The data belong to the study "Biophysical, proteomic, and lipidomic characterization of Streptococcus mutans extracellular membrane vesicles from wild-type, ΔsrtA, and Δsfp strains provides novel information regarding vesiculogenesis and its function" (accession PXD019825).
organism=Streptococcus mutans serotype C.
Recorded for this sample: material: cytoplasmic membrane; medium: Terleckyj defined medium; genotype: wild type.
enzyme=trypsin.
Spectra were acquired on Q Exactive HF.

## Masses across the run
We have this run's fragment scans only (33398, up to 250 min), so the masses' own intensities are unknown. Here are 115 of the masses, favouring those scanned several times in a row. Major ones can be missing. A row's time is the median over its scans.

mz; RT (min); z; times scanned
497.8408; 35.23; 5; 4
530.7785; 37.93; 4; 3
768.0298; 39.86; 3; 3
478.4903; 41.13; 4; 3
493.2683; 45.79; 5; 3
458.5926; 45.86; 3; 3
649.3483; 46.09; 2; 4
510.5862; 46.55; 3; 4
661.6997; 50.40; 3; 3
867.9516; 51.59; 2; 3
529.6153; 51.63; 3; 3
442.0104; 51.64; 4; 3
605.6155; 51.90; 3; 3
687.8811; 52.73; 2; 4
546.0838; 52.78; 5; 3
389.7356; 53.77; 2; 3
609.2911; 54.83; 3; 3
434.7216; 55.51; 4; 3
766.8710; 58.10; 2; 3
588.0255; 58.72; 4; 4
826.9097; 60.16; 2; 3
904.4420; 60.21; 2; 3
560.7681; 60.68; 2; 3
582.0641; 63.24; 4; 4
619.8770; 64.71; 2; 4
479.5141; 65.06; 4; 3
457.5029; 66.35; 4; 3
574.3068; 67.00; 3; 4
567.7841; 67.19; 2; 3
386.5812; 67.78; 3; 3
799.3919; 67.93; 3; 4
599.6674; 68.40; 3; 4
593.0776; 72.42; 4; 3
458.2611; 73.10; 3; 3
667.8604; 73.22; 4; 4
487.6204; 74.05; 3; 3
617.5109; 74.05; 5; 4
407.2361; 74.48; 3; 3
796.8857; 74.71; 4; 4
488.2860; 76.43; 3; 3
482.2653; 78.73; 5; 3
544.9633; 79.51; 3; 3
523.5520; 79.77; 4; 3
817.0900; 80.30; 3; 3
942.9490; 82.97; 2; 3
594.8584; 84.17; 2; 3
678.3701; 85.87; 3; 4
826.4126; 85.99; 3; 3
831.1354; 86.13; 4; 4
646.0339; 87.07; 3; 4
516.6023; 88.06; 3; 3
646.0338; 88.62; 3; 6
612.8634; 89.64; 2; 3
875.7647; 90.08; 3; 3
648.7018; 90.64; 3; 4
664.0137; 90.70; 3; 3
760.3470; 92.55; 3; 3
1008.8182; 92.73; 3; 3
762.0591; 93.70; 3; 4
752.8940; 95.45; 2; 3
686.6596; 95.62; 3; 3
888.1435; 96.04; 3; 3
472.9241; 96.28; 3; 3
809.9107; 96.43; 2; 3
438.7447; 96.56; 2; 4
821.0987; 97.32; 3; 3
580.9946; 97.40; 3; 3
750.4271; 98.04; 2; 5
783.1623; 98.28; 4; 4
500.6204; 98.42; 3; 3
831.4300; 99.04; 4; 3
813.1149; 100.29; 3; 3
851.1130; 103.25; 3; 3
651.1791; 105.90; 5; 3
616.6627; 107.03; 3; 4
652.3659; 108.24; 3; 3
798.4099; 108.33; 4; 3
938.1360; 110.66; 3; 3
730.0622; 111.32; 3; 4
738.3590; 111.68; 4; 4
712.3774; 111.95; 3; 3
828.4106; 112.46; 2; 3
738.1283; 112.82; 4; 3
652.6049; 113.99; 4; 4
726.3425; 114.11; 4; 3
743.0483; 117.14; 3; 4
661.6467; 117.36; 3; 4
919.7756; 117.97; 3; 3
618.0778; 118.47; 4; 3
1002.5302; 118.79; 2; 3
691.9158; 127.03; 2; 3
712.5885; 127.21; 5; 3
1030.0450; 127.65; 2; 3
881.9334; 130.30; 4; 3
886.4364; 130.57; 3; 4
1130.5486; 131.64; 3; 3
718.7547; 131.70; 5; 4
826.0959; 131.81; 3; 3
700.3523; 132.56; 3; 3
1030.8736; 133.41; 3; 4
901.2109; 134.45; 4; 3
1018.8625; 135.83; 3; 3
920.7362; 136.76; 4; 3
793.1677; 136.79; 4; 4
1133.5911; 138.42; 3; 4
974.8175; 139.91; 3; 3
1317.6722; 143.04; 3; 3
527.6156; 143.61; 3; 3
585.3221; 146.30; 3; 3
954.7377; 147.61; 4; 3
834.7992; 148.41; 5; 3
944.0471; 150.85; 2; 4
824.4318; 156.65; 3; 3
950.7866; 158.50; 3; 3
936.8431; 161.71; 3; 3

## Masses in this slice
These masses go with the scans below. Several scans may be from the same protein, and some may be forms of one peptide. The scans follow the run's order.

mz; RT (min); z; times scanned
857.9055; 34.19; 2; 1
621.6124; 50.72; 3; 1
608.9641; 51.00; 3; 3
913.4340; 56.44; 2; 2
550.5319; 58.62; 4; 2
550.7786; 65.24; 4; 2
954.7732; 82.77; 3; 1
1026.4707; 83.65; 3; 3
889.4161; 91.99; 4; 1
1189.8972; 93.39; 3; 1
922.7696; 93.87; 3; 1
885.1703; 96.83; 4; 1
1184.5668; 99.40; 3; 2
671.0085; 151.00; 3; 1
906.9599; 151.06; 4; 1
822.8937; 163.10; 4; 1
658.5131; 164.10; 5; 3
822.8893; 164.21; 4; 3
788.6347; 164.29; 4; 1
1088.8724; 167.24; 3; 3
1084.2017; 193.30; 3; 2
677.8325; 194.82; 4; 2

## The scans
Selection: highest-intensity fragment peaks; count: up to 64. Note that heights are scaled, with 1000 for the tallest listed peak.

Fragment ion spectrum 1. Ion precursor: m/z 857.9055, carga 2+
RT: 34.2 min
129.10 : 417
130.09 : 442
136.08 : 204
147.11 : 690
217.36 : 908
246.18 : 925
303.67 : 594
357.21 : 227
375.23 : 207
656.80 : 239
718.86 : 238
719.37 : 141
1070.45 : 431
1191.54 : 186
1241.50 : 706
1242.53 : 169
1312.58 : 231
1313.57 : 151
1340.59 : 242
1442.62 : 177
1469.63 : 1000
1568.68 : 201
Assignments: 147.11 -> y1 | 246.18 -> y2 | 375.23 -> y3 | 718.86 -> y13^2+ | 1070.45 -> b9 | 1241.50 -> b11 | 1340.59 -> b12 | 1469.63 -> b13 | 1568.68 -> b14 | 129.10 -> y1-H2O | 130.09 -> y1-NH3 | 357.21 -> y3-H2O | 136.08 -> imm(Y)
ID: YDSTQGRFDGNVEVK
Estimated confidence: fairly high
Protein: Glyceraldehyde-3-phosphate dehydrogenase (gapC, Q8DVV3)

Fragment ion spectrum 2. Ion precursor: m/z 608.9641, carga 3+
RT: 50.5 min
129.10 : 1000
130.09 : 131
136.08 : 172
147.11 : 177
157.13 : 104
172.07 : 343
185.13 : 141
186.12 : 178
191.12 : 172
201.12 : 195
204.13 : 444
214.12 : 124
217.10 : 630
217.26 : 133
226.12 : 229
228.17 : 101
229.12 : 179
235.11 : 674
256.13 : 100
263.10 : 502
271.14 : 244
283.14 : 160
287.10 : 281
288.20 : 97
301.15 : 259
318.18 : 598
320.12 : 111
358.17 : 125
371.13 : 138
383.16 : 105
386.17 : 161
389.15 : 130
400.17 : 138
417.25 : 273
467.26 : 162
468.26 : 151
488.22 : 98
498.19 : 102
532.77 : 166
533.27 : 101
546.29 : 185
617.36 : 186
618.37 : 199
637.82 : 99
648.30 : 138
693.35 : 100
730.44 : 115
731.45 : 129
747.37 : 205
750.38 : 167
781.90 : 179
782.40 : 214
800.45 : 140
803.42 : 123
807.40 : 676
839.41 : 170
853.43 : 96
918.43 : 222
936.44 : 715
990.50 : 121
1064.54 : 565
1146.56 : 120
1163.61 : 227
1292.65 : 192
Assignments: 147.11 -> y1 | 204.13 -> y2 | 318.18 -> y3 | 417.25 -> y4 | 546.29 -> y5 | 693.35 -> y6 | 750.38 -> y7 | 807.40 -> y8 | 936.44 -> y9 | 1064.54 -> y10 | 532.77 -> y10^2+ | 1163.61 -> y11 | 1292.65 -> y12 | 781.90 -> y15^2+ | 839.41 -> y16^2+ | 263.10 -> b2 | 320.12 -> b3 | 129.10 -> y1-H2O | 130.09 -> y1-NH3 | 186.12 -> y2-H2O | 301.15 -> y3-NH3 | 918.43 -> y9-H2O | 637.82 -> y12-H2O^2+ | 235.11 -> a2 | 172.07 -> internal GN | 201.12 -> internal VE-CO | 214.12 -> internal NV | 228.17 -> internal VK | 229.12 -> internal VE | 271.14 -> internal GNV | 287.10 -> internal DGN | 386.17 -> internal DGNV | 782.40 -> y15^2+ M+1
ID: FDGNVEVKEGGFEVNGK
Estimated confidence: high
Protein: Glyceraldehyde-3-phosphate dehydrogenase (gapC, Q8DVV3)

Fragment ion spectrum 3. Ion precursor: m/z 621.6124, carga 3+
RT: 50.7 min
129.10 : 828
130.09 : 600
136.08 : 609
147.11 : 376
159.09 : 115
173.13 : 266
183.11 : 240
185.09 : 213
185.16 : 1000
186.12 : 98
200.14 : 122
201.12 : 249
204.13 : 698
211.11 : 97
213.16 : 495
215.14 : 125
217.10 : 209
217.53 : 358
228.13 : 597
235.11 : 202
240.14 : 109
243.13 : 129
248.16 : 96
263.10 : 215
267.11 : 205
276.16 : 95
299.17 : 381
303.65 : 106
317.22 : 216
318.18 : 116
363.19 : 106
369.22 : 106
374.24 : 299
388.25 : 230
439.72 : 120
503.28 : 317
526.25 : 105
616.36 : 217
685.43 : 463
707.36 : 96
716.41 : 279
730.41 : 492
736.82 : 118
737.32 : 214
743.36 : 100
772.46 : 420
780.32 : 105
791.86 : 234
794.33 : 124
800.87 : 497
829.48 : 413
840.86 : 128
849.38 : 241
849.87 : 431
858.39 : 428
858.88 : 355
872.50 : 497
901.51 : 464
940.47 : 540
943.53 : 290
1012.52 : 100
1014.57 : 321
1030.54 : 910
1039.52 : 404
Assignments: 147.11 -> y1 | 204.13 -> y2 | 318.18 -> y3 | 800.87 -> y15^2+ | 858.39 -> y16^2+ | 263.10 -> b2 | 858.88 -> b16^2+ | 129.10 -> y1-H2O | 130.09 -> y1-NH3 | 186.12 -> y2-H2O | 791.86 -> y15-H2O^2+ | 849.38 -> y16-H2O^2+ | 849.87 -> b16-H2O^2+ | 235.11 -> a2
ID: FDGNVEVKEGGFEVNGK with a calcium ion in place of two protons (+37.947 Da); the site is not settled
Estimated confidence: low
Protein: Glyceraldehyde-3-phosphate dehydrogenase (gapC, Q8DVV3), if the peptide is right

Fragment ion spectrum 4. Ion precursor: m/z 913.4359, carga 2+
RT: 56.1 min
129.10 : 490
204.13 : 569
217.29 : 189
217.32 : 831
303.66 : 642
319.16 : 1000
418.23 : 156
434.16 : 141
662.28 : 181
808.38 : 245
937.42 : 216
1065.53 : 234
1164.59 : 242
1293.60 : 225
Against scan 2, the neutral mass is about 0.99 Da heavier. Recurring here: scan 2's y2. Moved by the same mass: scan 2's y3 to 319.16, y4 to 418.23, y8 to 808.38, y9 to 937.42, y10 to 1065.53.
Assignments: 204.13 -> y2 | 319.16 -> y3 | 418.23 -> y4 | 808.38 -> y8 | 937.42 -> y9 | 1065.53 -> y10 | 1164.59 -> y11 | 434.16 -> b4 | 662.28 -> b6 | 129.10 -> y1-H2O
ID: FDGNVEVKEGGFEVN(+0.98)GK
Estimated confidence: high
Protein: Glyceraldehyde-3-phosphate dehydrogenase (gapC, Q8DVV3)

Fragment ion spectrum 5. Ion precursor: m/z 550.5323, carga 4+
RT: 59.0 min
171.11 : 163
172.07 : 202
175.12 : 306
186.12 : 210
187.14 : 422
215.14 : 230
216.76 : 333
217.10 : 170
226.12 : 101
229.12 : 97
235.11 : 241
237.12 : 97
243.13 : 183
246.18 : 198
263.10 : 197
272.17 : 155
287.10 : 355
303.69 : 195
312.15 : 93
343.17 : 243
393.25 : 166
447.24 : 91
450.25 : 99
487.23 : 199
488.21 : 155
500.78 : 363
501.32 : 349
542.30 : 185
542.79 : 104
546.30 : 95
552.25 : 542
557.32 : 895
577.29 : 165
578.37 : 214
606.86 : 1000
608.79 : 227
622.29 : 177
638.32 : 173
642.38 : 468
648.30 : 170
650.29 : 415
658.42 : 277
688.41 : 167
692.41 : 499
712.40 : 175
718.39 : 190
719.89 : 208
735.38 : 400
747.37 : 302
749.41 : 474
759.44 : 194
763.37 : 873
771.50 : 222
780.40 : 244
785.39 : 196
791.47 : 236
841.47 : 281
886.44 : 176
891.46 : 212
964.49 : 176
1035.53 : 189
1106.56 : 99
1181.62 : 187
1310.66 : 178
Against scan 2, this peptide measures about 374.23 Da heavier. Shared peaks include scan 2's b2. Shifted by that mass: that scan's y2 to 578.37 (y5 here), y3 to 692.41 (y6 here), y4 to 791.47 (y7 here), y8 to 1181.62 (y11 here), y9 to 1310.66 (y12 here).
Assignments: 246.18 -> y2 | 393.25 -> y3 | 578.37 -> y5 | 692.41 -> y6 | 791.47 -> y7 | 1181.62 -> y11 | 1310.66 -> y12 | 719.89 -> y13^2+ | 263.10 -> b2 | 235.11 -> a2
ID: FDGNVEVKEGGFEVNGKFVK
Estimated confidence: fairly high
Protein: Glyceraldehyde-3-phosphate dehydrogenase (gapC, Q8DVV3)

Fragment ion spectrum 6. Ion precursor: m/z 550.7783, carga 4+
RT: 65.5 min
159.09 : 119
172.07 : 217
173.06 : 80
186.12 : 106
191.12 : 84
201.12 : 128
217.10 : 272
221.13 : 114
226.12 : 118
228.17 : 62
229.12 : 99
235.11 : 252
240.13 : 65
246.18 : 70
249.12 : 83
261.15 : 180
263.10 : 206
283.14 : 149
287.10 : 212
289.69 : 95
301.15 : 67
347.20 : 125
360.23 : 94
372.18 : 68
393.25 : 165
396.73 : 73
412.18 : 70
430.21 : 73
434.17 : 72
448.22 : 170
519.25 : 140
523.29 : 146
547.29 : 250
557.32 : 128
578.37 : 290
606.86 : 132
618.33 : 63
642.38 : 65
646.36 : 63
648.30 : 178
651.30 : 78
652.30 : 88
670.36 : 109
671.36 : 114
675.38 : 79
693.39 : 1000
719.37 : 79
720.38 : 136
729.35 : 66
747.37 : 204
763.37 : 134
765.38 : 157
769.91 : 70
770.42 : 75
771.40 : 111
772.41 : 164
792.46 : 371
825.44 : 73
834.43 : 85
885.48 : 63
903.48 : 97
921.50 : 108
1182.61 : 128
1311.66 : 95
Compared with scan 5, the neutral mass is about 0.98 Da heavier. The peaks in common include that scan's b2, y2, y3 and y5. Moved by the same mass, divided by the ion's charge: that scan's y6 to 693.39, y7 to 792.46, y11 to 1182.61, y12 to 1311.66, y13^2+ to 720.38.
Assignments: 246.18 -> y2 | 393.25 -> y3 | 578.37 -> y5 | 289.69 -> y5^2+ | 693.39 -> y6 | 347.20 -> y6^2+ | 792.46 -> y7 | 396.73 -> y7^2+ | 921.50 -> y8 | 1182.61 -> y11 | 1311.66 -> y12 | 720.38 -> y13^2+ | 769.91 -> y14^2+ | 834.43 -> y15^2+ | 263.10 -> b2 | 434.17 -> b4 | 228.17 -> y2-H2O | 235.11 -> a2 | 172.07 -> internal GN | 173.06 -> internal DG | 186.12 -> internal GK | 201.12 -> internal VE-CO | 229.12 -> internal VE | 287.10 -> internal DGN | 301.15 -> internal N(+0.98)GK | 372.18 -> internal KEGG | 448.22 -> internal N(+0.98)GKF | 770.42 -> y14^2+ M+1
ID: FDGNVEVKEGGFEVN(+0.98)GKFVK
Estimated confidence: high
Protein: Glyceraldehyde-3-phosphate dehydrogenase (gapC, Q8DVV3)

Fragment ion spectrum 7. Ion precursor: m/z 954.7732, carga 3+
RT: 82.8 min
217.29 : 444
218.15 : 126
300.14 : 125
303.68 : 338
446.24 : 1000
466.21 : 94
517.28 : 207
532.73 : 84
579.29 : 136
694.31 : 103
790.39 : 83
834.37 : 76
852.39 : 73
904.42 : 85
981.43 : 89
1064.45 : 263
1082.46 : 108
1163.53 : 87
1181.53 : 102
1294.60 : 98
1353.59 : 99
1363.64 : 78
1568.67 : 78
Assignments: 218.15 -> y2 | 446.24 -> y4 | 517.28 -> y5 | 790.39 -> y7 | 904.42 -> y8 | 1353.59 -> y12 | 1568.67 -> y15 | 466.21 -> b4 | 579.29 -> b5 | 694.31 -> b6 | 852.39 -> b8 | 981.43 -> b9 | 1082.46 -> b10 | 1181.53 -> b11 | 1294.60 -> b12 | 834.37 -> b8-H2O | 1064.45 -> b10-H2O | 532.73 -> b10-H2O^2+ | 1163.53 -> b11-H2O | 1363.64 -> b13-H2O | 300.14 -> internal APM
ID: NHDVLDGTETVISGASC(+57.02)TTNC(+57.02)LAPMAK
Estimated confidence: high
Protein: Glyceraldehyde-3-phosphate dehydrogenase (gapC, Q8DVV3)

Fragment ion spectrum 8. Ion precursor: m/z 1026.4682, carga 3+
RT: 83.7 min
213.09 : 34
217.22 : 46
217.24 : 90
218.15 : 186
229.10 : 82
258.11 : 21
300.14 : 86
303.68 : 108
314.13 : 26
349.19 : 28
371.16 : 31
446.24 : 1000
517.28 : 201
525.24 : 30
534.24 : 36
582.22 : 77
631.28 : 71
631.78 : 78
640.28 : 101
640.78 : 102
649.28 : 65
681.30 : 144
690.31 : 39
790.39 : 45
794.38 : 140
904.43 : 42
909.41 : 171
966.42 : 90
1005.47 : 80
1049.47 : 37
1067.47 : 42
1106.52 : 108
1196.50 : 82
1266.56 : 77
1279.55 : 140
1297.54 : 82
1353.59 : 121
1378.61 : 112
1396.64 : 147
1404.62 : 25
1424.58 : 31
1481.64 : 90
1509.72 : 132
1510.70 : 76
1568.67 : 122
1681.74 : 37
Against scan 7, this peptide measures about 215.09 Da heavier. Recurring here: that scan's y2, y4, y5, y7, y8, y12 and y15. Shifted by that mass: that scan's b4 to 681.30 (b6 here), b5 to 794.38 (b7 here), b6 to 909.41 (b8 here), b8 to 1067.47 (b10 here), b9 to 1196.50 (b11 here).
Assignments: 218.15 -> y2 | 349.19 -> y3 | 446.24 -> y4 | 517.28 -> y5 | 790.39 -> y7 | 904.43 -> y8 | 1005.47 -> y9 | 1106.52 -> y10 | 1266.56 -> y11 | 1353.59 -> y12 | 1481.64 -> y14 | 1568.67 -> y15 | 1681.74 -> y16 | 582.22 -> b5 | 681.30 -> b6 | 794.38 -> b7 | 909.41 -> b8 | 966.42 -> b9 | 1067.47 -> b10 | 534.24 -> b10^2+ | 1196.50 -> b11 | 1297.54 -> b12 | 649.28 -> b12^2+ | 1396.64 -> b13 | 1509.72 -> b14 | 1049.47 -> b10-H2O | 525.24 -> b10-H2O^2+ | 1279.55 -> b12-H2O | 640.28 -> b12-H2O^2+ | 640.78 -> b12-NH3^2+ | 1378.61 -> b13-H2O | 690.31 -> b13-NH3^2+ | 229.10 -> internal PM | 300.14 -> internal APM
ID: NTNHDVLDGTETVISGASC(+57.02)TTNC(+57.02)LAPMAK
Estimated confidence: high
Protein: Glyceraldehyde-3-phosphate dehydrogenase (gapC, Q8DVV3)

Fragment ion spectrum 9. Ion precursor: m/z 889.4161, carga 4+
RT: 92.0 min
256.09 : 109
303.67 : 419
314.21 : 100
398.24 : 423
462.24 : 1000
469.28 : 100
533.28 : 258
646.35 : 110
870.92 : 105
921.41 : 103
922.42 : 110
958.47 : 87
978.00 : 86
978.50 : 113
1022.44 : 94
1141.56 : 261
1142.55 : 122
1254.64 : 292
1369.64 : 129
Assignments: 462.24 -> y4 | 533.28 -> y5 | 646.35 -> y6 | 921.41 -> y8 | 1022.44 -> y9 | 922.42 -> y26^3+ | 314.21 -> b3 | 1141.56 -> b10 | 1254.64 -> b11 | 469.28 -> y5-CH4SO | 958.47 -> y9-CH4SO | 870.92 -> b16-NH3^2+
ID: TIVFNTNHDVLDGTETVISGASC(+57.02)TTN(+0.98)C(+57.02)LAPM(+15.99)AK
Estimated confidence: medium
Protein: Glyceraldehyde-3-phosphate dehydrogenase (gapC, Q8DVV3), if the peptide is right

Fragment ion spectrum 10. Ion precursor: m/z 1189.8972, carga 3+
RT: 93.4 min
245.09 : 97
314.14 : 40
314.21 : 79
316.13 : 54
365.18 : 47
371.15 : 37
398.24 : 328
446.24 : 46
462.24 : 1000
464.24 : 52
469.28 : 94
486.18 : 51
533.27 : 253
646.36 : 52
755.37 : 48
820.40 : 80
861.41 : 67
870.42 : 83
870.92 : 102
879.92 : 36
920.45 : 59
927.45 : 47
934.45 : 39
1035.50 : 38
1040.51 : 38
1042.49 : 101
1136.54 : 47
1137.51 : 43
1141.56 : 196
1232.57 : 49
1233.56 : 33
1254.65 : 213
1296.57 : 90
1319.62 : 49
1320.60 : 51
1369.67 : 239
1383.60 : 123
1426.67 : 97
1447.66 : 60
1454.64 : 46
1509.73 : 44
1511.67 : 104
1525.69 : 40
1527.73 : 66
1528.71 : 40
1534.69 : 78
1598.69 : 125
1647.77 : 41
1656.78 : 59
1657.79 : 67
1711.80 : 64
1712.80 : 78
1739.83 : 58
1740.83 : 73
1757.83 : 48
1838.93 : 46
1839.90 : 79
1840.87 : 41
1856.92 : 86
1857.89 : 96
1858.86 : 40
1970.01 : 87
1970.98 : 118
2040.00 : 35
Assignments: 365.18 -> y3 | 462.24 -> y4 | 533.27 -> y5 | 646.36 -> y6 | 820.40 -> y7 | 934.45 -> y8 | 1035.50 -> y9 | 1136.54 -> y10 | 1296.57 -> y11 | 1383.60 -> y12 | 1454.64 -> y13 | 1511.67 -> y14 | 1598.69 -> y15 | 1711.80 -> y16 | 314.21 -> b3 | 927.45 -> b8 | 464.24 -> b8^2+ | 1042.49 -> b9 | 1141.56 -> b10 | 1254.65 -> b11 | 1369.67 -> b12 | 1527.73 -> b14 | 1656.78 -> b15 | 1757.83 -> b16 | 1856.92 -> b17 | 1970.01 -> b18 | 398.24 -> y4-CH4SO | 469.28 -> y5-CH4SO | 1232.57 -> y11-CH4SO | 1447.66 -> y14-CH4SO | 1534.69 -> y15-CH4SO | 1647.77 -> y16-CH4SO | 1509.73 -> b14-H2O | 755.37 -> b14-H2O^2+ | 1739.83 -> b16-H2O | 1740.83 -> b16-NH3 | 870.42 -> b16-H2O^2+ | 870.92 -> b16-NH3^2+ | 1839.90 -> b17-NH3 | 920.45 -> b17-NH3^2+ | 2040.00 -> b19-NH3 | 245.09 -> internal PM(+15.99) | 316.13 -> internal APM(+15.99) | 1657.79 -> b15 M+1 | 1712.80 -> y16 M+1
ID: TIVFNTNHDVLDGTETVISGASC(+57.02)TTNC(+71.04)LAPM(+15.99)AK
Estimated confidence: medium
Protein: Glyceraldehyde-3-phosphate dehydrogenase (gapC, Q8DVV3), if the peptide is right

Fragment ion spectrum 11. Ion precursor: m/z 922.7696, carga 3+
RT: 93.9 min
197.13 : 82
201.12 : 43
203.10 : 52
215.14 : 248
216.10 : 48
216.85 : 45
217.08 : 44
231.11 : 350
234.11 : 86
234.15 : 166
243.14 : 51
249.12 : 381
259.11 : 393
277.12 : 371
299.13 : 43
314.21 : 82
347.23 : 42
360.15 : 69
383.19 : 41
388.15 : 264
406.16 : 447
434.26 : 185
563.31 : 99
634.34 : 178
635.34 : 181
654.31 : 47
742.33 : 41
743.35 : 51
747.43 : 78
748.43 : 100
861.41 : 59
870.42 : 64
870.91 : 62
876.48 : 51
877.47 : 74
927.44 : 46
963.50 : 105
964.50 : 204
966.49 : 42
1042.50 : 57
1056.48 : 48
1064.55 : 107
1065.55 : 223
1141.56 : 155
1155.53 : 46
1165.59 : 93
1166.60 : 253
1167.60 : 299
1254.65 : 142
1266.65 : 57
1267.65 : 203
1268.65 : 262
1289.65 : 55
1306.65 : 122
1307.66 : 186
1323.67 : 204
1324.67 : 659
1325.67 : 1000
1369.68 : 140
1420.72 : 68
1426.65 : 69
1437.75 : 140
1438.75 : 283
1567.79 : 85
Assignments: 234.11 -> y2 | 215.14 -> b2 | 314.21 -> b3 | 1042.50 -> b9 | 1141.56 -> b10 | 1254.65 -> b11 | 1369.68 -> b12 | 216.10 -> y2-H2O | 217.08 -> y2-NH3 | 197.13 -> b2-H2O | 870.42 -> b16-H2O^2+ | 870.91 -> b16-NH3^2+
ID: TIVFNTNHDVLDGTETVISGASC(+57.02)TTN
Estimated confidence: fairly high
Protein: Glyceraldehyde-3-phosphate dehydrogenase (gapC, Q8DVV3)

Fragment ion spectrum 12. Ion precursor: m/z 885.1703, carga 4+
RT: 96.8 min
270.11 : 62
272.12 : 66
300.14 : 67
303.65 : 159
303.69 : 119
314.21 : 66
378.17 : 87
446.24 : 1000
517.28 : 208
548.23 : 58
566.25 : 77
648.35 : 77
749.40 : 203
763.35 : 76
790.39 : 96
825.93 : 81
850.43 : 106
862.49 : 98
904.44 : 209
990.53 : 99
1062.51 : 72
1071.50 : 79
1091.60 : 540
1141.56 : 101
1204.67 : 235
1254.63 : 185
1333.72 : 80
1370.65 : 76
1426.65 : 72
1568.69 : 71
Relative to scan 8, the neutral mass is about 460.27 Da heavier. Shared peaks include scan 8's y4, y5, y7, y8 and y15. Shifted by that mass: scan 8's b6 to 1141.56 (b10 here), b7 to 1254.63 (b11 here).
Assignments: 446.24 -> y4 | 517.28 -> y5 | 790.39 -> y7 | 904.44 -> y8 | 1568.69 -> y15 | 314.21 -> b3 | 1141.56 -> b10 | 1254.63 -> b11 | 300.14 -> internal APM
ID: TIVFNTNHDVLDGTETVISGASC(+57.02)TTNC(+57.02)LAPMAK
Estimated confidence: fairly high
Protein: Glyceraldehyde-3-phosphate dehydrogenase (gapC, Q8DVV3)

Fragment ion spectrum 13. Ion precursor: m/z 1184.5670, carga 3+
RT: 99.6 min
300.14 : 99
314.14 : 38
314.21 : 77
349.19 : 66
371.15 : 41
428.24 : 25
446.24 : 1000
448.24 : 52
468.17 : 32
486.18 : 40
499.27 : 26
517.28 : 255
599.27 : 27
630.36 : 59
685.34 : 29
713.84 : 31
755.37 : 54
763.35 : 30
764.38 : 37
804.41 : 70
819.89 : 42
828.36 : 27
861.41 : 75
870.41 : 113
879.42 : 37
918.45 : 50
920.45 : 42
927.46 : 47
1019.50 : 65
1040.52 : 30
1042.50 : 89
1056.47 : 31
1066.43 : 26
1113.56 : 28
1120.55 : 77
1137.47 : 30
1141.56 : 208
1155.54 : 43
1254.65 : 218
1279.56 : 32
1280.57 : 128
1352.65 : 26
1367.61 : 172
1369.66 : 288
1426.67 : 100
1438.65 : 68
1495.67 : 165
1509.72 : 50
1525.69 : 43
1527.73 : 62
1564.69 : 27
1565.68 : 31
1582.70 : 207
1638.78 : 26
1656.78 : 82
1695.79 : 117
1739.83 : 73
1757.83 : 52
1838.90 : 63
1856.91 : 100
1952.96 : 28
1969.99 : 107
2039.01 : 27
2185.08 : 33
Compared with scan 12, the neutral mass is about 14.03 Da heavier. Recurring here: that scan's b3, b10, b11, y4 and y5. Moved by the same mass: scan 12's y7 to 804.41, y8 to 918.45, y15 to 1582.70.
Assignments: 349.19 -> y3 | 446.24 -> y4 | 517.28 -> y5 | 630.36 -> y6 | 804.41 -> y7 | 918.45 -> y8 | 1019.50 -> y9 | 1120.55 -> y10 | 1280.57 -> y11 | 1367.61 -> y12 | 1438.65 -> y13 | 1495.67 -> y14 | 1582.70 -> y15 | 1695.79 -> y16 | 314.21 -> b3 | 1042.50 -> b9 | 1141.56 -> b10 | 1254.65 -> b11 | 1369.66 -> b12 | 685.34 -> b12^2+ | 1527.73 -> b14 | 764.38 -> b14^2+ | 1656.78 -> b15 | 1757.83 -> b16 | 879.42 -> b16^2+ | 1856.91 -> b17 | 1969.99 -> b18 | 2185.08 -> b21 | 428.24 -> y4-H2O | 1564.69 -> y15-H2O | 1565.68 -> y15-NH3 | 1352.65 -> b12-NH3 | 1509.72 -> b14-H2O | 755.37 -> b14-H2O^2+ | 1638.78 -> b15-H2O | 819.89 -> b15-H2O^2+ | 1739.83 -> b16-H2O | 870.41 -> b16-H2O^2+ | 1838.90 -> b17-H2O | 1952.96 -> b18-NH3 | 2039.01 -> b19-H2O | 1113.56 -> a10 | 300.14 -> internal APM
ID: TIVFNTNHDVLDGTETVISGASC(+57.02)TTNC(+71.04)LAPMAK
Estimated confidence: fairly high
Protein: Glyceraldehyde-3-phosphate dehydrogenase (gapC, Q8DVV3)

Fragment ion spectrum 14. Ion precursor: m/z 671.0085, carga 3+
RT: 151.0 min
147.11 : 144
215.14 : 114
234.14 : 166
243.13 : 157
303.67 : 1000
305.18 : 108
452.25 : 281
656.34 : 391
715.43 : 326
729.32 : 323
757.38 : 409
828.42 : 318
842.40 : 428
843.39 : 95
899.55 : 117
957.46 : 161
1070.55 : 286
Assignments: 147.11 -> y1 | 234.14 -> y2 | 305.18 -> y3 | 452.25 -> y4 | 656.34 -> y6 | 757.38 -> y7 | 828.42 -> y8 | 957.46 -> y9 | 1070.55 -> y10 | 729.32 -> b7 | 842.40 -> b8 | 215.14 -> internal EI-CO | 243.13 -> internal EI
ID: WAADGVEIVLEATGFFASK
Estimated confidence: high
Protein: Glyceraldehyde-3-phosphate dehydrogenase (gapC, Q8DVV3)

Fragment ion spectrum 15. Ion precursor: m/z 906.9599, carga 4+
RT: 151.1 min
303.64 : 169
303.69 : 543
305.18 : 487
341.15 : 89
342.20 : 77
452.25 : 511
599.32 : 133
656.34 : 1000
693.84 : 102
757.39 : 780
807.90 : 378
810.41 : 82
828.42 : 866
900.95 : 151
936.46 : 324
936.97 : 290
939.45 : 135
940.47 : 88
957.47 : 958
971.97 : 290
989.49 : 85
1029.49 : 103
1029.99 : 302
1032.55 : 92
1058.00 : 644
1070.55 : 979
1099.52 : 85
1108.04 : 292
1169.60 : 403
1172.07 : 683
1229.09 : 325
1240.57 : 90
Relative to scan 14, this peptide measures about 1613.81 Da heavier. The peaks in common include that scan's y3, y4, y6, y7, y8, y9 and y10.
Assignments: 305.18 -> y3 | 452.25 -> y4 | 599.32 -> y5 | 656.34 -> y6 | 757.39 -> y7 | 828.42 -> y8 | 957.47 -> y9 | 1070.55 -> y10 | 1169.60 -> y11 | 1032.55 -> b9 | 693.84 -> b12^2+ | 807.90 -> b14^2+ | 900.95 -> b15^2+ | 936.46 -> b16^2+ | 971.97 -> b17^2+ | 1029.49 -> b18^2+ | 1058.00 -> b19^2+ | 1172.07 -> b21^2+ | 810.41 -> y8-H2O | 939.45 -> y9-H2O | 342.20 -> internal VEI
ID: FVKVSAERDPEQIDWAADGVEIVLEATGFFASK
Estimated confidence: high
Protein: Glyceraldehyde-3-phosphate dehydrogenase (gapC, Q8DVV3)

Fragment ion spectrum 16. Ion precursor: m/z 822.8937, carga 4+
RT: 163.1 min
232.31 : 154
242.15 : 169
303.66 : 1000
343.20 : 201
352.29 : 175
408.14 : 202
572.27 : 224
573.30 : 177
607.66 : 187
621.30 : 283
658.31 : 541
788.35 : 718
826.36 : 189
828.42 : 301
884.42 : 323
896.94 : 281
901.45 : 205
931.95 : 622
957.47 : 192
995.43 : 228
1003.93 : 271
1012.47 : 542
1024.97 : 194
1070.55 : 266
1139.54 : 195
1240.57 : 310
Assignments: 828.42 -> y8 | 957.47 -> y9 | 1070.55 -> y10 | 931.95 -> y18^2+ | 1024.97 -> y19^2+ | 658.31 -> b6 | 884.42 -> b8 | 1012.47 -> b9 | 1240.57 -> b11 | 1003.93 -> b18^2+ | 995.43 -> b9-NH3 | 242.15 -> internal QI
ID: VSAERDPEQIDWAADGVEIVLEATGFFASK + a potassium ion in place of a proton (+37.956 Da) (site open)
Estimated confidence: low
Protein: Glyceraldehyde-3-phosphate dehydrogenase (gapC, Q8DVV3), if the peptide is right

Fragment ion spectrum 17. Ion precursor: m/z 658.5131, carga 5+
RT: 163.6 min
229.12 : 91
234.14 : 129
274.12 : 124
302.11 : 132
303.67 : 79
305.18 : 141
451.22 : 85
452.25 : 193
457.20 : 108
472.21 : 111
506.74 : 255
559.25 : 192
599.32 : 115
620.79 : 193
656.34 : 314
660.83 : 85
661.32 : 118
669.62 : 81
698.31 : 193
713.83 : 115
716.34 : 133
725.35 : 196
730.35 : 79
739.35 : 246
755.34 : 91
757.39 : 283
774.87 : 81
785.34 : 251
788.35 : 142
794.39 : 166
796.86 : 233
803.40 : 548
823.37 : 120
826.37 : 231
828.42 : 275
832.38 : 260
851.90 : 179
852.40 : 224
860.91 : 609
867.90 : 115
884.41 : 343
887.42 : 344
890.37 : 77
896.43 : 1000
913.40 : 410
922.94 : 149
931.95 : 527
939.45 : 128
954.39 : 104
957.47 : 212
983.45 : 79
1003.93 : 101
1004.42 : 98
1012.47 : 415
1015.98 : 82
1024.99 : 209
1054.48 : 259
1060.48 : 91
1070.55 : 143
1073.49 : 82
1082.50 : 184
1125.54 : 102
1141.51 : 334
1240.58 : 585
Assignments: none
ID: unknown

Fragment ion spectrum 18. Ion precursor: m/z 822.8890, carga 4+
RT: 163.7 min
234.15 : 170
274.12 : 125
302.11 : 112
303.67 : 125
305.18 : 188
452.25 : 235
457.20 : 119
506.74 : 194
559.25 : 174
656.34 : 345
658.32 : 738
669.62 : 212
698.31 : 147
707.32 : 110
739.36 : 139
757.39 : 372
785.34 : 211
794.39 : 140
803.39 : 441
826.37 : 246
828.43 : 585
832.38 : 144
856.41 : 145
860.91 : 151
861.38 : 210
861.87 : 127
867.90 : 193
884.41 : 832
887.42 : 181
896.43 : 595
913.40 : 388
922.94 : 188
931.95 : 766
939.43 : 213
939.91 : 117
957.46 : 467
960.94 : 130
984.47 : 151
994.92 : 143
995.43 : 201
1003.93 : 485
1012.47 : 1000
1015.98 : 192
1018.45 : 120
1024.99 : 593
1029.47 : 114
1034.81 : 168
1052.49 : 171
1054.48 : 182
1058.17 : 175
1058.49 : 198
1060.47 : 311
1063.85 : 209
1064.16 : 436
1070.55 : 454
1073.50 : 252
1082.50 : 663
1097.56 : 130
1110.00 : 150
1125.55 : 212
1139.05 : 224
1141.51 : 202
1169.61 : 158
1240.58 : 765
Compared with scan 15, this peptide measures about 336.28 Da lighter. Shared peaks include scan 15's y3, y4, y6, y7, y8, y9, y10 and y11. Moved by the same mass, divided by the ion's charge: scan 15's b21^2+ to 1003.93 (b18^2+ here).
Assignments: 234.15 -> y2 | 305.18 -> y3 | 452.25 -> y4 | 656.34 -> y6 | 757.39 -> y7 | 828.43 -> y8 | 957.46 -> y9 | 1070.55 -> y10 | 1169.61 -> y11 | 803.39 -> y15^2+ | 860.91 -> y16^2+ | 896.43 -> y17^2+ | 931.95 -> y18^2+ | 1024.99 -> y19^2+ | 1082.50 -> y20^2+ | 1139.05 -> y21^2+ | 1034.81 -> y28^3+ | 658.32 -> b6 | 884.41 -> b8 | 1012.47 -> b9 | 506.74 -> b9^2+ | 1125.55 -> b10 | 1240.58 -> b11 | 1003.93 -> b18^2+ | 1060.47 -> b19^2+ | 1110.00 -> b20^2+ | 794.39 -> y15-H2O^2+ | 887.42 -> y17-H2O^2+ | 922.94 -> y18-H2O^2+ | 1015.98 -> y19-H2O^2+ | 1073.50 -> y20-H2O^2+ | 994.92 -> b18-H2O^2+ | 856.41 -> a8 | 1097.56 -> a10 | 274.12 -> internal DW-CO | 302.11 -> internal DW | 995.43 -> b18-H2O^2+ M+1
ID: VSAERDPEQIDWAADGVEIVLEATGFFASK and a calcium ion in place of two protons (+37.947 Da), position not fixed by the fragments
Estimated confidence: fairly high
Protein: Glyceraldehyde-3-phosphate dehydrogenase (gapC, Q8DVV3)

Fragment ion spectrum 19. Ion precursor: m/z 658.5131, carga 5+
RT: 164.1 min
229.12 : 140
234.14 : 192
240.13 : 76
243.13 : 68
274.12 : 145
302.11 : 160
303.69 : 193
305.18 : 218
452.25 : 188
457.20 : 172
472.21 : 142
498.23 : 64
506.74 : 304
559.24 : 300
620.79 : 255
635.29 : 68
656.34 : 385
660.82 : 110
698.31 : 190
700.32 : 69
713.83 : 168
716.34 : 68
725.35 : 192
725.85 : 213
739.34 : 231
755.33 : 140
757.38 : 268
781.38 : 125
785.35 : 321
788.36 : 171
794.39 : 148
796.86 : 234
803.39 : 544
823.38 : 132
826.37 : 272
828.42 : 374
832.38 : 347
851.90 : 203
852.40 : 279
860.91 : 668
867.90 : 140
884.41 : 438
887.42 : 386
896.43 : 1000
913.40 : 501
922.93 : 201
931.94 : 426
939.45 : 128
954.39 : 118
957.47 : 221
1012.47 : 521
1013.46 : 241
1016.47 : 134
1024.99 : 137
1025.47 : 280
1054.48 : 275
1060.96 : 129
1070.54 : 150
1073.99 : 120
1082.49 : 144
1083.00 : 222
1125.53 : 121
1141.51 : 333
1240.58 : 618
Assignments: none
ID: not identified

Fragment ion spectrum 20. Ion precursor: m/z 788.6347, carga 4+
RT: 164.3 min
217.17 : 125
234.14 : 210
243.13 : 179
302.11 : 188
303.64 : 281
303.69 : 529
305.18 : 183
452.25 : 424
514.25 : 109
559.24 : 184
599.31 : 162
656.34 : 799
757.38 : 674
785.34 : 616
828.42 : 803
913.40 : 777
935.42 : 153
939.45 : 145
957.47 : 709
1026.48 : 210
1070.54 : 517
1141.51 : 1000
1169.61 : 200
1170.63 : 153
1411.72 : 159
Relative to scan 15, this peptide measures about 473.30 Da lighter. Recurring here: scan 15's y4, y5, y6, y7, y8, y9, y10 and y11. Shifted by that mass, divided by the ion's charge: scan 15's b9 to 559.24 (b5 here), b21^2+ to 935.42 (b17^2+ here).
Assignments: 234.14 -> y2 | 305.18 -> y3 | 452.25 -> y4 | 599.31 -> y5 | 656.34 -> y6 | 757.38 -> y7 | 828.42 -> y8 | 957.47 -> y9 | 1070.54 -> y10 | 1169.61 -> y11 | 1411.72 -> y13 | 559.24 -> b5 | 785.34 -> b7 | 913.40 -> b8 | 1026.48 -> b9 | 1141.51 -> b10 | 935.42 -> b17^2+ | 939.45 -> y9-H2O | 243.13 -> internal EI | 302.11 -> internal DW
ID: SAERDPEQIDWAADGVEIVLEATGFFASK
Estimated confidence: high
Protein: Glyceraldehyde-3-phosphate dehydrogenase (gapC, Q8DVV3)

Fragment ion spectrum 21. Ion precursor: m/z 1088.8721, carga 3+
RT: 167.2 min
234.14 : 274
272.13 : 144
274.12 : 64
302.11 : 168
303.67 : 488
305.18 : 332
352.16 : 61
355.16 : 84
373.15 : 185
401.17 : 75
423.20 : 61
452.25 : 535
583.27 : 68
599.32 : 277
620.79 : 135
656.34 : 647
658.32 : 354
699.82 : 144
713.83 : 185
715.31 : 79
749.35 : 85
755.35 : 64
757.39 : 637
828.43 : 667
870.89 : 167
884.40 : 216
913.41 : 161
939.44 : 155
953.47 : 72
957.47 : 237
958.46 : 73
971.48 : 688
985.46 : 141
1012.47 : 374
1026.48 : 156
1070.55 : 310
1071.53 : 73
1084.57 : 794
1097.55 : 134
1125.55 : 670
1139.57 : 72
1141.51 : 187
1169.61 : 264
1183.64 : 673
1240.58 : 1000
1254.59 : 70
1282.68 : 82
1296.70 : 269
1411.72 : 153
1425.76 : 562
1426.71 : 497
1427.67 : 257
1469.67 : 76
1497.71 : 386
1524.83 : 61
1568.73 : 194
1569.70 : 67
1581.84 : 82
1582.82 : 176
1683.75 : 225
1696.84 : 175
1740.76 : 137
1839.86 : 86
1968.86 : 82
Relative to scan 18, the neutral mass is about 23.93 Da lighter. Recurring here: scan 18's b10, b11, y2, y3, y4, y6, y7 and y8. Moved by the same mass, divided by the ion's charge: scan 18's y20^2+ to 1070.55.
Assignments: 234.14 -> y2 | 305.18 -> y3 | 452.25 -> y4 | 599.32 -> y5 | 656.34 -> y6 | 757.39 -> y7 | 828.43 -> y8 | 971.48 -> y9 | 1084.57 -> y10 | 1183.64 -> y11 | 1296.70 -> y12 | 1425.76 -> y13 | 1524.83 -> y14 | 1581.84 -> y15 | 1070.55 -> y20^2+ | 658.32 -> b6 | 884.40 -> b8 | 1012.47 -> b9 | 1125.55 -> b10 | 1240.58 -> b11 | 620.79 -> b11^2+ | 713.83 -> b12^2+ | 1497.71 -> b13 | 749.35 -> b13^2+ | 1568.73 -> b14 | 1683.75 -> b15 | 1740.76 -> b16 | 870.89 -> b16^2+ | 1839.86 -> b17 | 1968.86 -> b18 | 1254.59 -> b23^2+ | 953.47 -> y9-H2O | 272.13 -> internal DGV | 274.12 -> internal DW-CO | 302.11 -> internal DW | 352.16 -> internal GFF | 355.16 -> internal PEQ | 373.15 -> internal DWA | 401.17 -> internal DGVE | 423.20 -> internal GFFA | 583.27 -> internal PEQID
ID: VSAERDPEQIDWAADGVEIVLE(+14.02)ATGFFASK
Estimated confidence: fairly high
Protein: Glyceraldehyde-3-phosphate dehydrogenase (gapC, Q8DVV3)

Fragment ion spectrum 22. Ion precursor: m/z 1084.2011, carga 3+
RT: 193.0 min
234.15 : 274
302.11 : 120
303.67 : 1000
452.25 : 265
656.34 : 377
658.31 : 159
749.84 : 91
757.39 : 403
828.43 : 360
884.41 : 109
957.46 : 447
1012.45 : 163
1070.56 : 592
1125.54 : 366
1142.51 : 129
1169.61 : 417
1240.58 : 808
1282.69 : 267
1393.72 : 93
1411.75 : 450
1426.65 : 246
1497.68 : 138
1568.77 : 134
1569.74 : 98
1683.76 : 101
Against scan 21, the neutral mass is about 14.01 Da lighter. The peaks in common include scan 21's b10, b11, b15, y2, y4, y6, y7 and y8. Moved by the same mass: scan 21's y9 to 957.46, y10 to 1070.56, y11 to 1169.61, y12 to 1282.69, y13 to 1411.75.
Assignments: 234.15 -> y2 | 452.25 -> y4 | 656.34 -> y6 | 757.39 -> y7 | 828.43 -> y8 | 957.46 -> y9 | 1070.56 -> y10 | 1169.61 -> y11 | 1282.69 -> y12 | 1411.75 -> y13 | 658.31 -> b6 | 884.41 -> b8 | 1012.45 -> b9 | 1125.54 -> b10 | 1240.58 -> b11 | 1426.65 -> b12 | 1497.68 -> b13 | 1683.76 -> b15 | 1393.72 -> y13-H2O | 302.11 -> internal DW
ID: VSAERDPEQIDWAADGVEIVLEATGFFASK
Estimated confidence: high
Protein: Glyceraldehyde-3-phosphate dehydrogenase (gapC, Q8DVV3)

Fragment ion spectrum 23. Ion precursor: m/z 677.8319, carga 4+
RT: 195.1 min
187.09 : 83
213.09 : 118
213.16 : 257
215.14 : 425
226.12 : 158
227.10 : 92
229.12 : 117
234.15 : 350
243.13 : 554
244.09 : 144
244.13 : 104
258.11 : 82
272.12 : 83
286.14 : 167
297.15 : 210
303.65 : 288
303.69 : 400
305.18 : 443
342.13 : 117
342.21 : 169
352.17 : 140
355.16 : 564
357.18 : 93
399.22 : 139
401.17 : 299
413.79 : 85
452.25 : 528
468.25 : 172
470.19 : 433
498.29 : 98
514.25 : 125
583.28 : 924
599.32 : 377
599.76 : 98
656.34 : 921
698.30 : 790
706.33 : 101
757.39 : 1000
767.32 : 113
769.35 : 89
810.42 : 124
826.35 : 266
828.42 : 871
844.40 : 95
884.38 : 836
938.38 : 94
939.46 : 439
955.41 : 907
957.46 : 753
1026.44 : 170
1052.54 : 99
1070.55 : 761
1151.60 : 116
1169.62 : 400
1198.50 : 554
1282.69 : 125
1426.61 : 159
Against scan 20, the neutral mass is about 443.21 Da lighter. The peaks in common include that scan's y4, y5, y6, y7, y8, y9, y10 and y11. Moved by the same mass: that scan's b7 to 342.13 (b3 here), b8 to 470.19 (b4 here), b9 to 583.28 (b5 here), b10 to 698.30 (b6 here).
Assignments: 234.15 -> y2 | 305.18 -> y3 | 452.25 -> y4 | 599.32 -> y5 | 656.34 -> y6 | 757.39 -> y7 | 828.42 -> y8 | 957.46 -> y9 | 1070.55 -> y10 | 1169.62 -> y11 | 1282.69 -> y12 | 213.09 -> b2 | 342.13 -> b3 | 470.19 -> b4 | 583.28 -> b5 | 698.30 -> b6 | 884.38 -> b7 | 955.41 -> b8 | 1026.44 -> b9 | 1198.50 -> b11 | 1426.61 -> b13 | 810.42 -> y8-H2O | 939.46 -> y9-H2O | 1052.54 -> y10-H2O | 1151.60 -> y11-H2O | 938.38 -> b8-NH3 | 213.16 -> internal IV | 215.14 -> internal EI-CO | 227.10 -> internal PE | 229.12 -> internal ID | 243.13 -> internal EI | 244.09 -> internal ADG | 258.11 -> internal EQ | 272.12 -> internal DGV | 286.14 -> internal GVE | 342.21 -> internal VEI | 355.16 -> internal PEQ | 357.18 -> internal QID | 399.22 -> internal GVEI | 401.17 -> internal DGVE | 468.25 -> internal PEQI | 769.35 -> internal PEQIDW
ID: DPEQIDWAADGVEIVLEATGFFASK
Estimated confidence: high
Protein: Glyceraldehyde-3-phosphate dehydrogenase (gapC, Q8DVV3)

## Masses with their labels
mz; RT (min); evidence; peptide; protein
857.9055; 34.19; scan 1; YDSTQGRFDGNVEVK; gapC
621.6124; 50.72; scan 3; FDGNVEVKEGGFEVNGK with a calcium ion in place of two protons (+37.947 Da); the site is not settled (only a guess); gapC, if the peptide is right
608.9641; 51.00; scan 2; FDGNVEVKEGGFEVNGK; gapC
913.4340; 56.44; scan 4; FDGNVEVKEGGFEVN(+0.98)GK; gapC
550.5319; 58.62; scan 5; FDGNVEVKEGGFEVNGKFVK; gapC
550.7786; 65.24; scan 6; FDGNVEVKEGGFEVN(+0.98)GKFVK; gapC
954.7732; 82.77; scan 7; NHDVLDGTETVISGASC(+57.02)TTNC(+57.02)LAPMAK; gapC
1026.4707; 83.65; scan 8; NTNHDVLDGTETVISGASC(+57.02)TTNC(+57.02)LAPMAK; gapC
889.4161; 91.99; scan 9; TIVFNTNHDVLDGTETVISGASC(+57.02)TTN(+0.98)C(+57.02)LAPM(+15.99)AK (uncertain); gapC, if the peptide is right
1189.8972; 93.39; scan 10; TIVFNTNHDVLDGTETVISGASC(+57.02)TTNC(+71.04)LAPM(+15.99)AK (uncertain); gapC, if the peptide is right
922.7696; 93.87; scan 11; TIVFNTNHDVLDGTETVISGASC(+57.02)TTN; gapC
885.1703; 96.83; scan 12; TIVFNTNHDVLDGTETVISGASC(+57.02)TTNC(+57.02)LAPMAK; gapC
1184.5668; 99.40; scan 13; TIVFNTNHDVLDGTETVISGASC(+57.02)TTNC(+71.04)LAPMAK; gapC
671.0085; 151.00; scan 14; WAADGVEIVLEATGFFASK; gapC
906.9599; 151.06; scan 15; FVKVSAERDPEQIDWAADGVEIVLEATGFFASK; gapC
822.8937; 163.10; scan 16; VSAERDPEQIDWAADGVEIVLEATGFFASK with a potassium ion in place of a proton (+37.956 Da); the site is not settled (only a guess); gapC, if the peptide is right
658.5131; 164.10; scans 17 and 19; unlabelled; -
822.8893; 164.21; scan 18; VSAERDPEQIDWAADGVEIVLEATGFFASK with a calcium ion in place of two protons (+37.947 Da) (unlocalised); gapC
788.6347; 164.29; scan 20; SAERDPEQIDWAADGVEIVLEATGFFASK; gapC
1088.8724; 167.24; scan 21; VSAERDPEQIDWAADGVEIVLE(+14.02)ATGFFASK; gapC
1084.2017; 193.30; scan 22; VSAERDPEQIDWAADGVEIVLEATGFFASK; gapC
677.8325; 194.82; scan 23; DPEQIDWAADGVEIVLEATGFFASK; gapC

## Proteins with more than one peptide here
- Scans 1, 2, 4, 5, 6, 7, 8, 11, 12, 13, 14, 15, 18, 20, 21, 22 and 23: 12 peptides of Glyceraldehyde-3-phosphate dehydrogenase (gapC, Q8DVV3). These scans cover residues 47-103 and 131-163 of its 337 residues. Scans 3, 9, 10 and 16 may belong here too.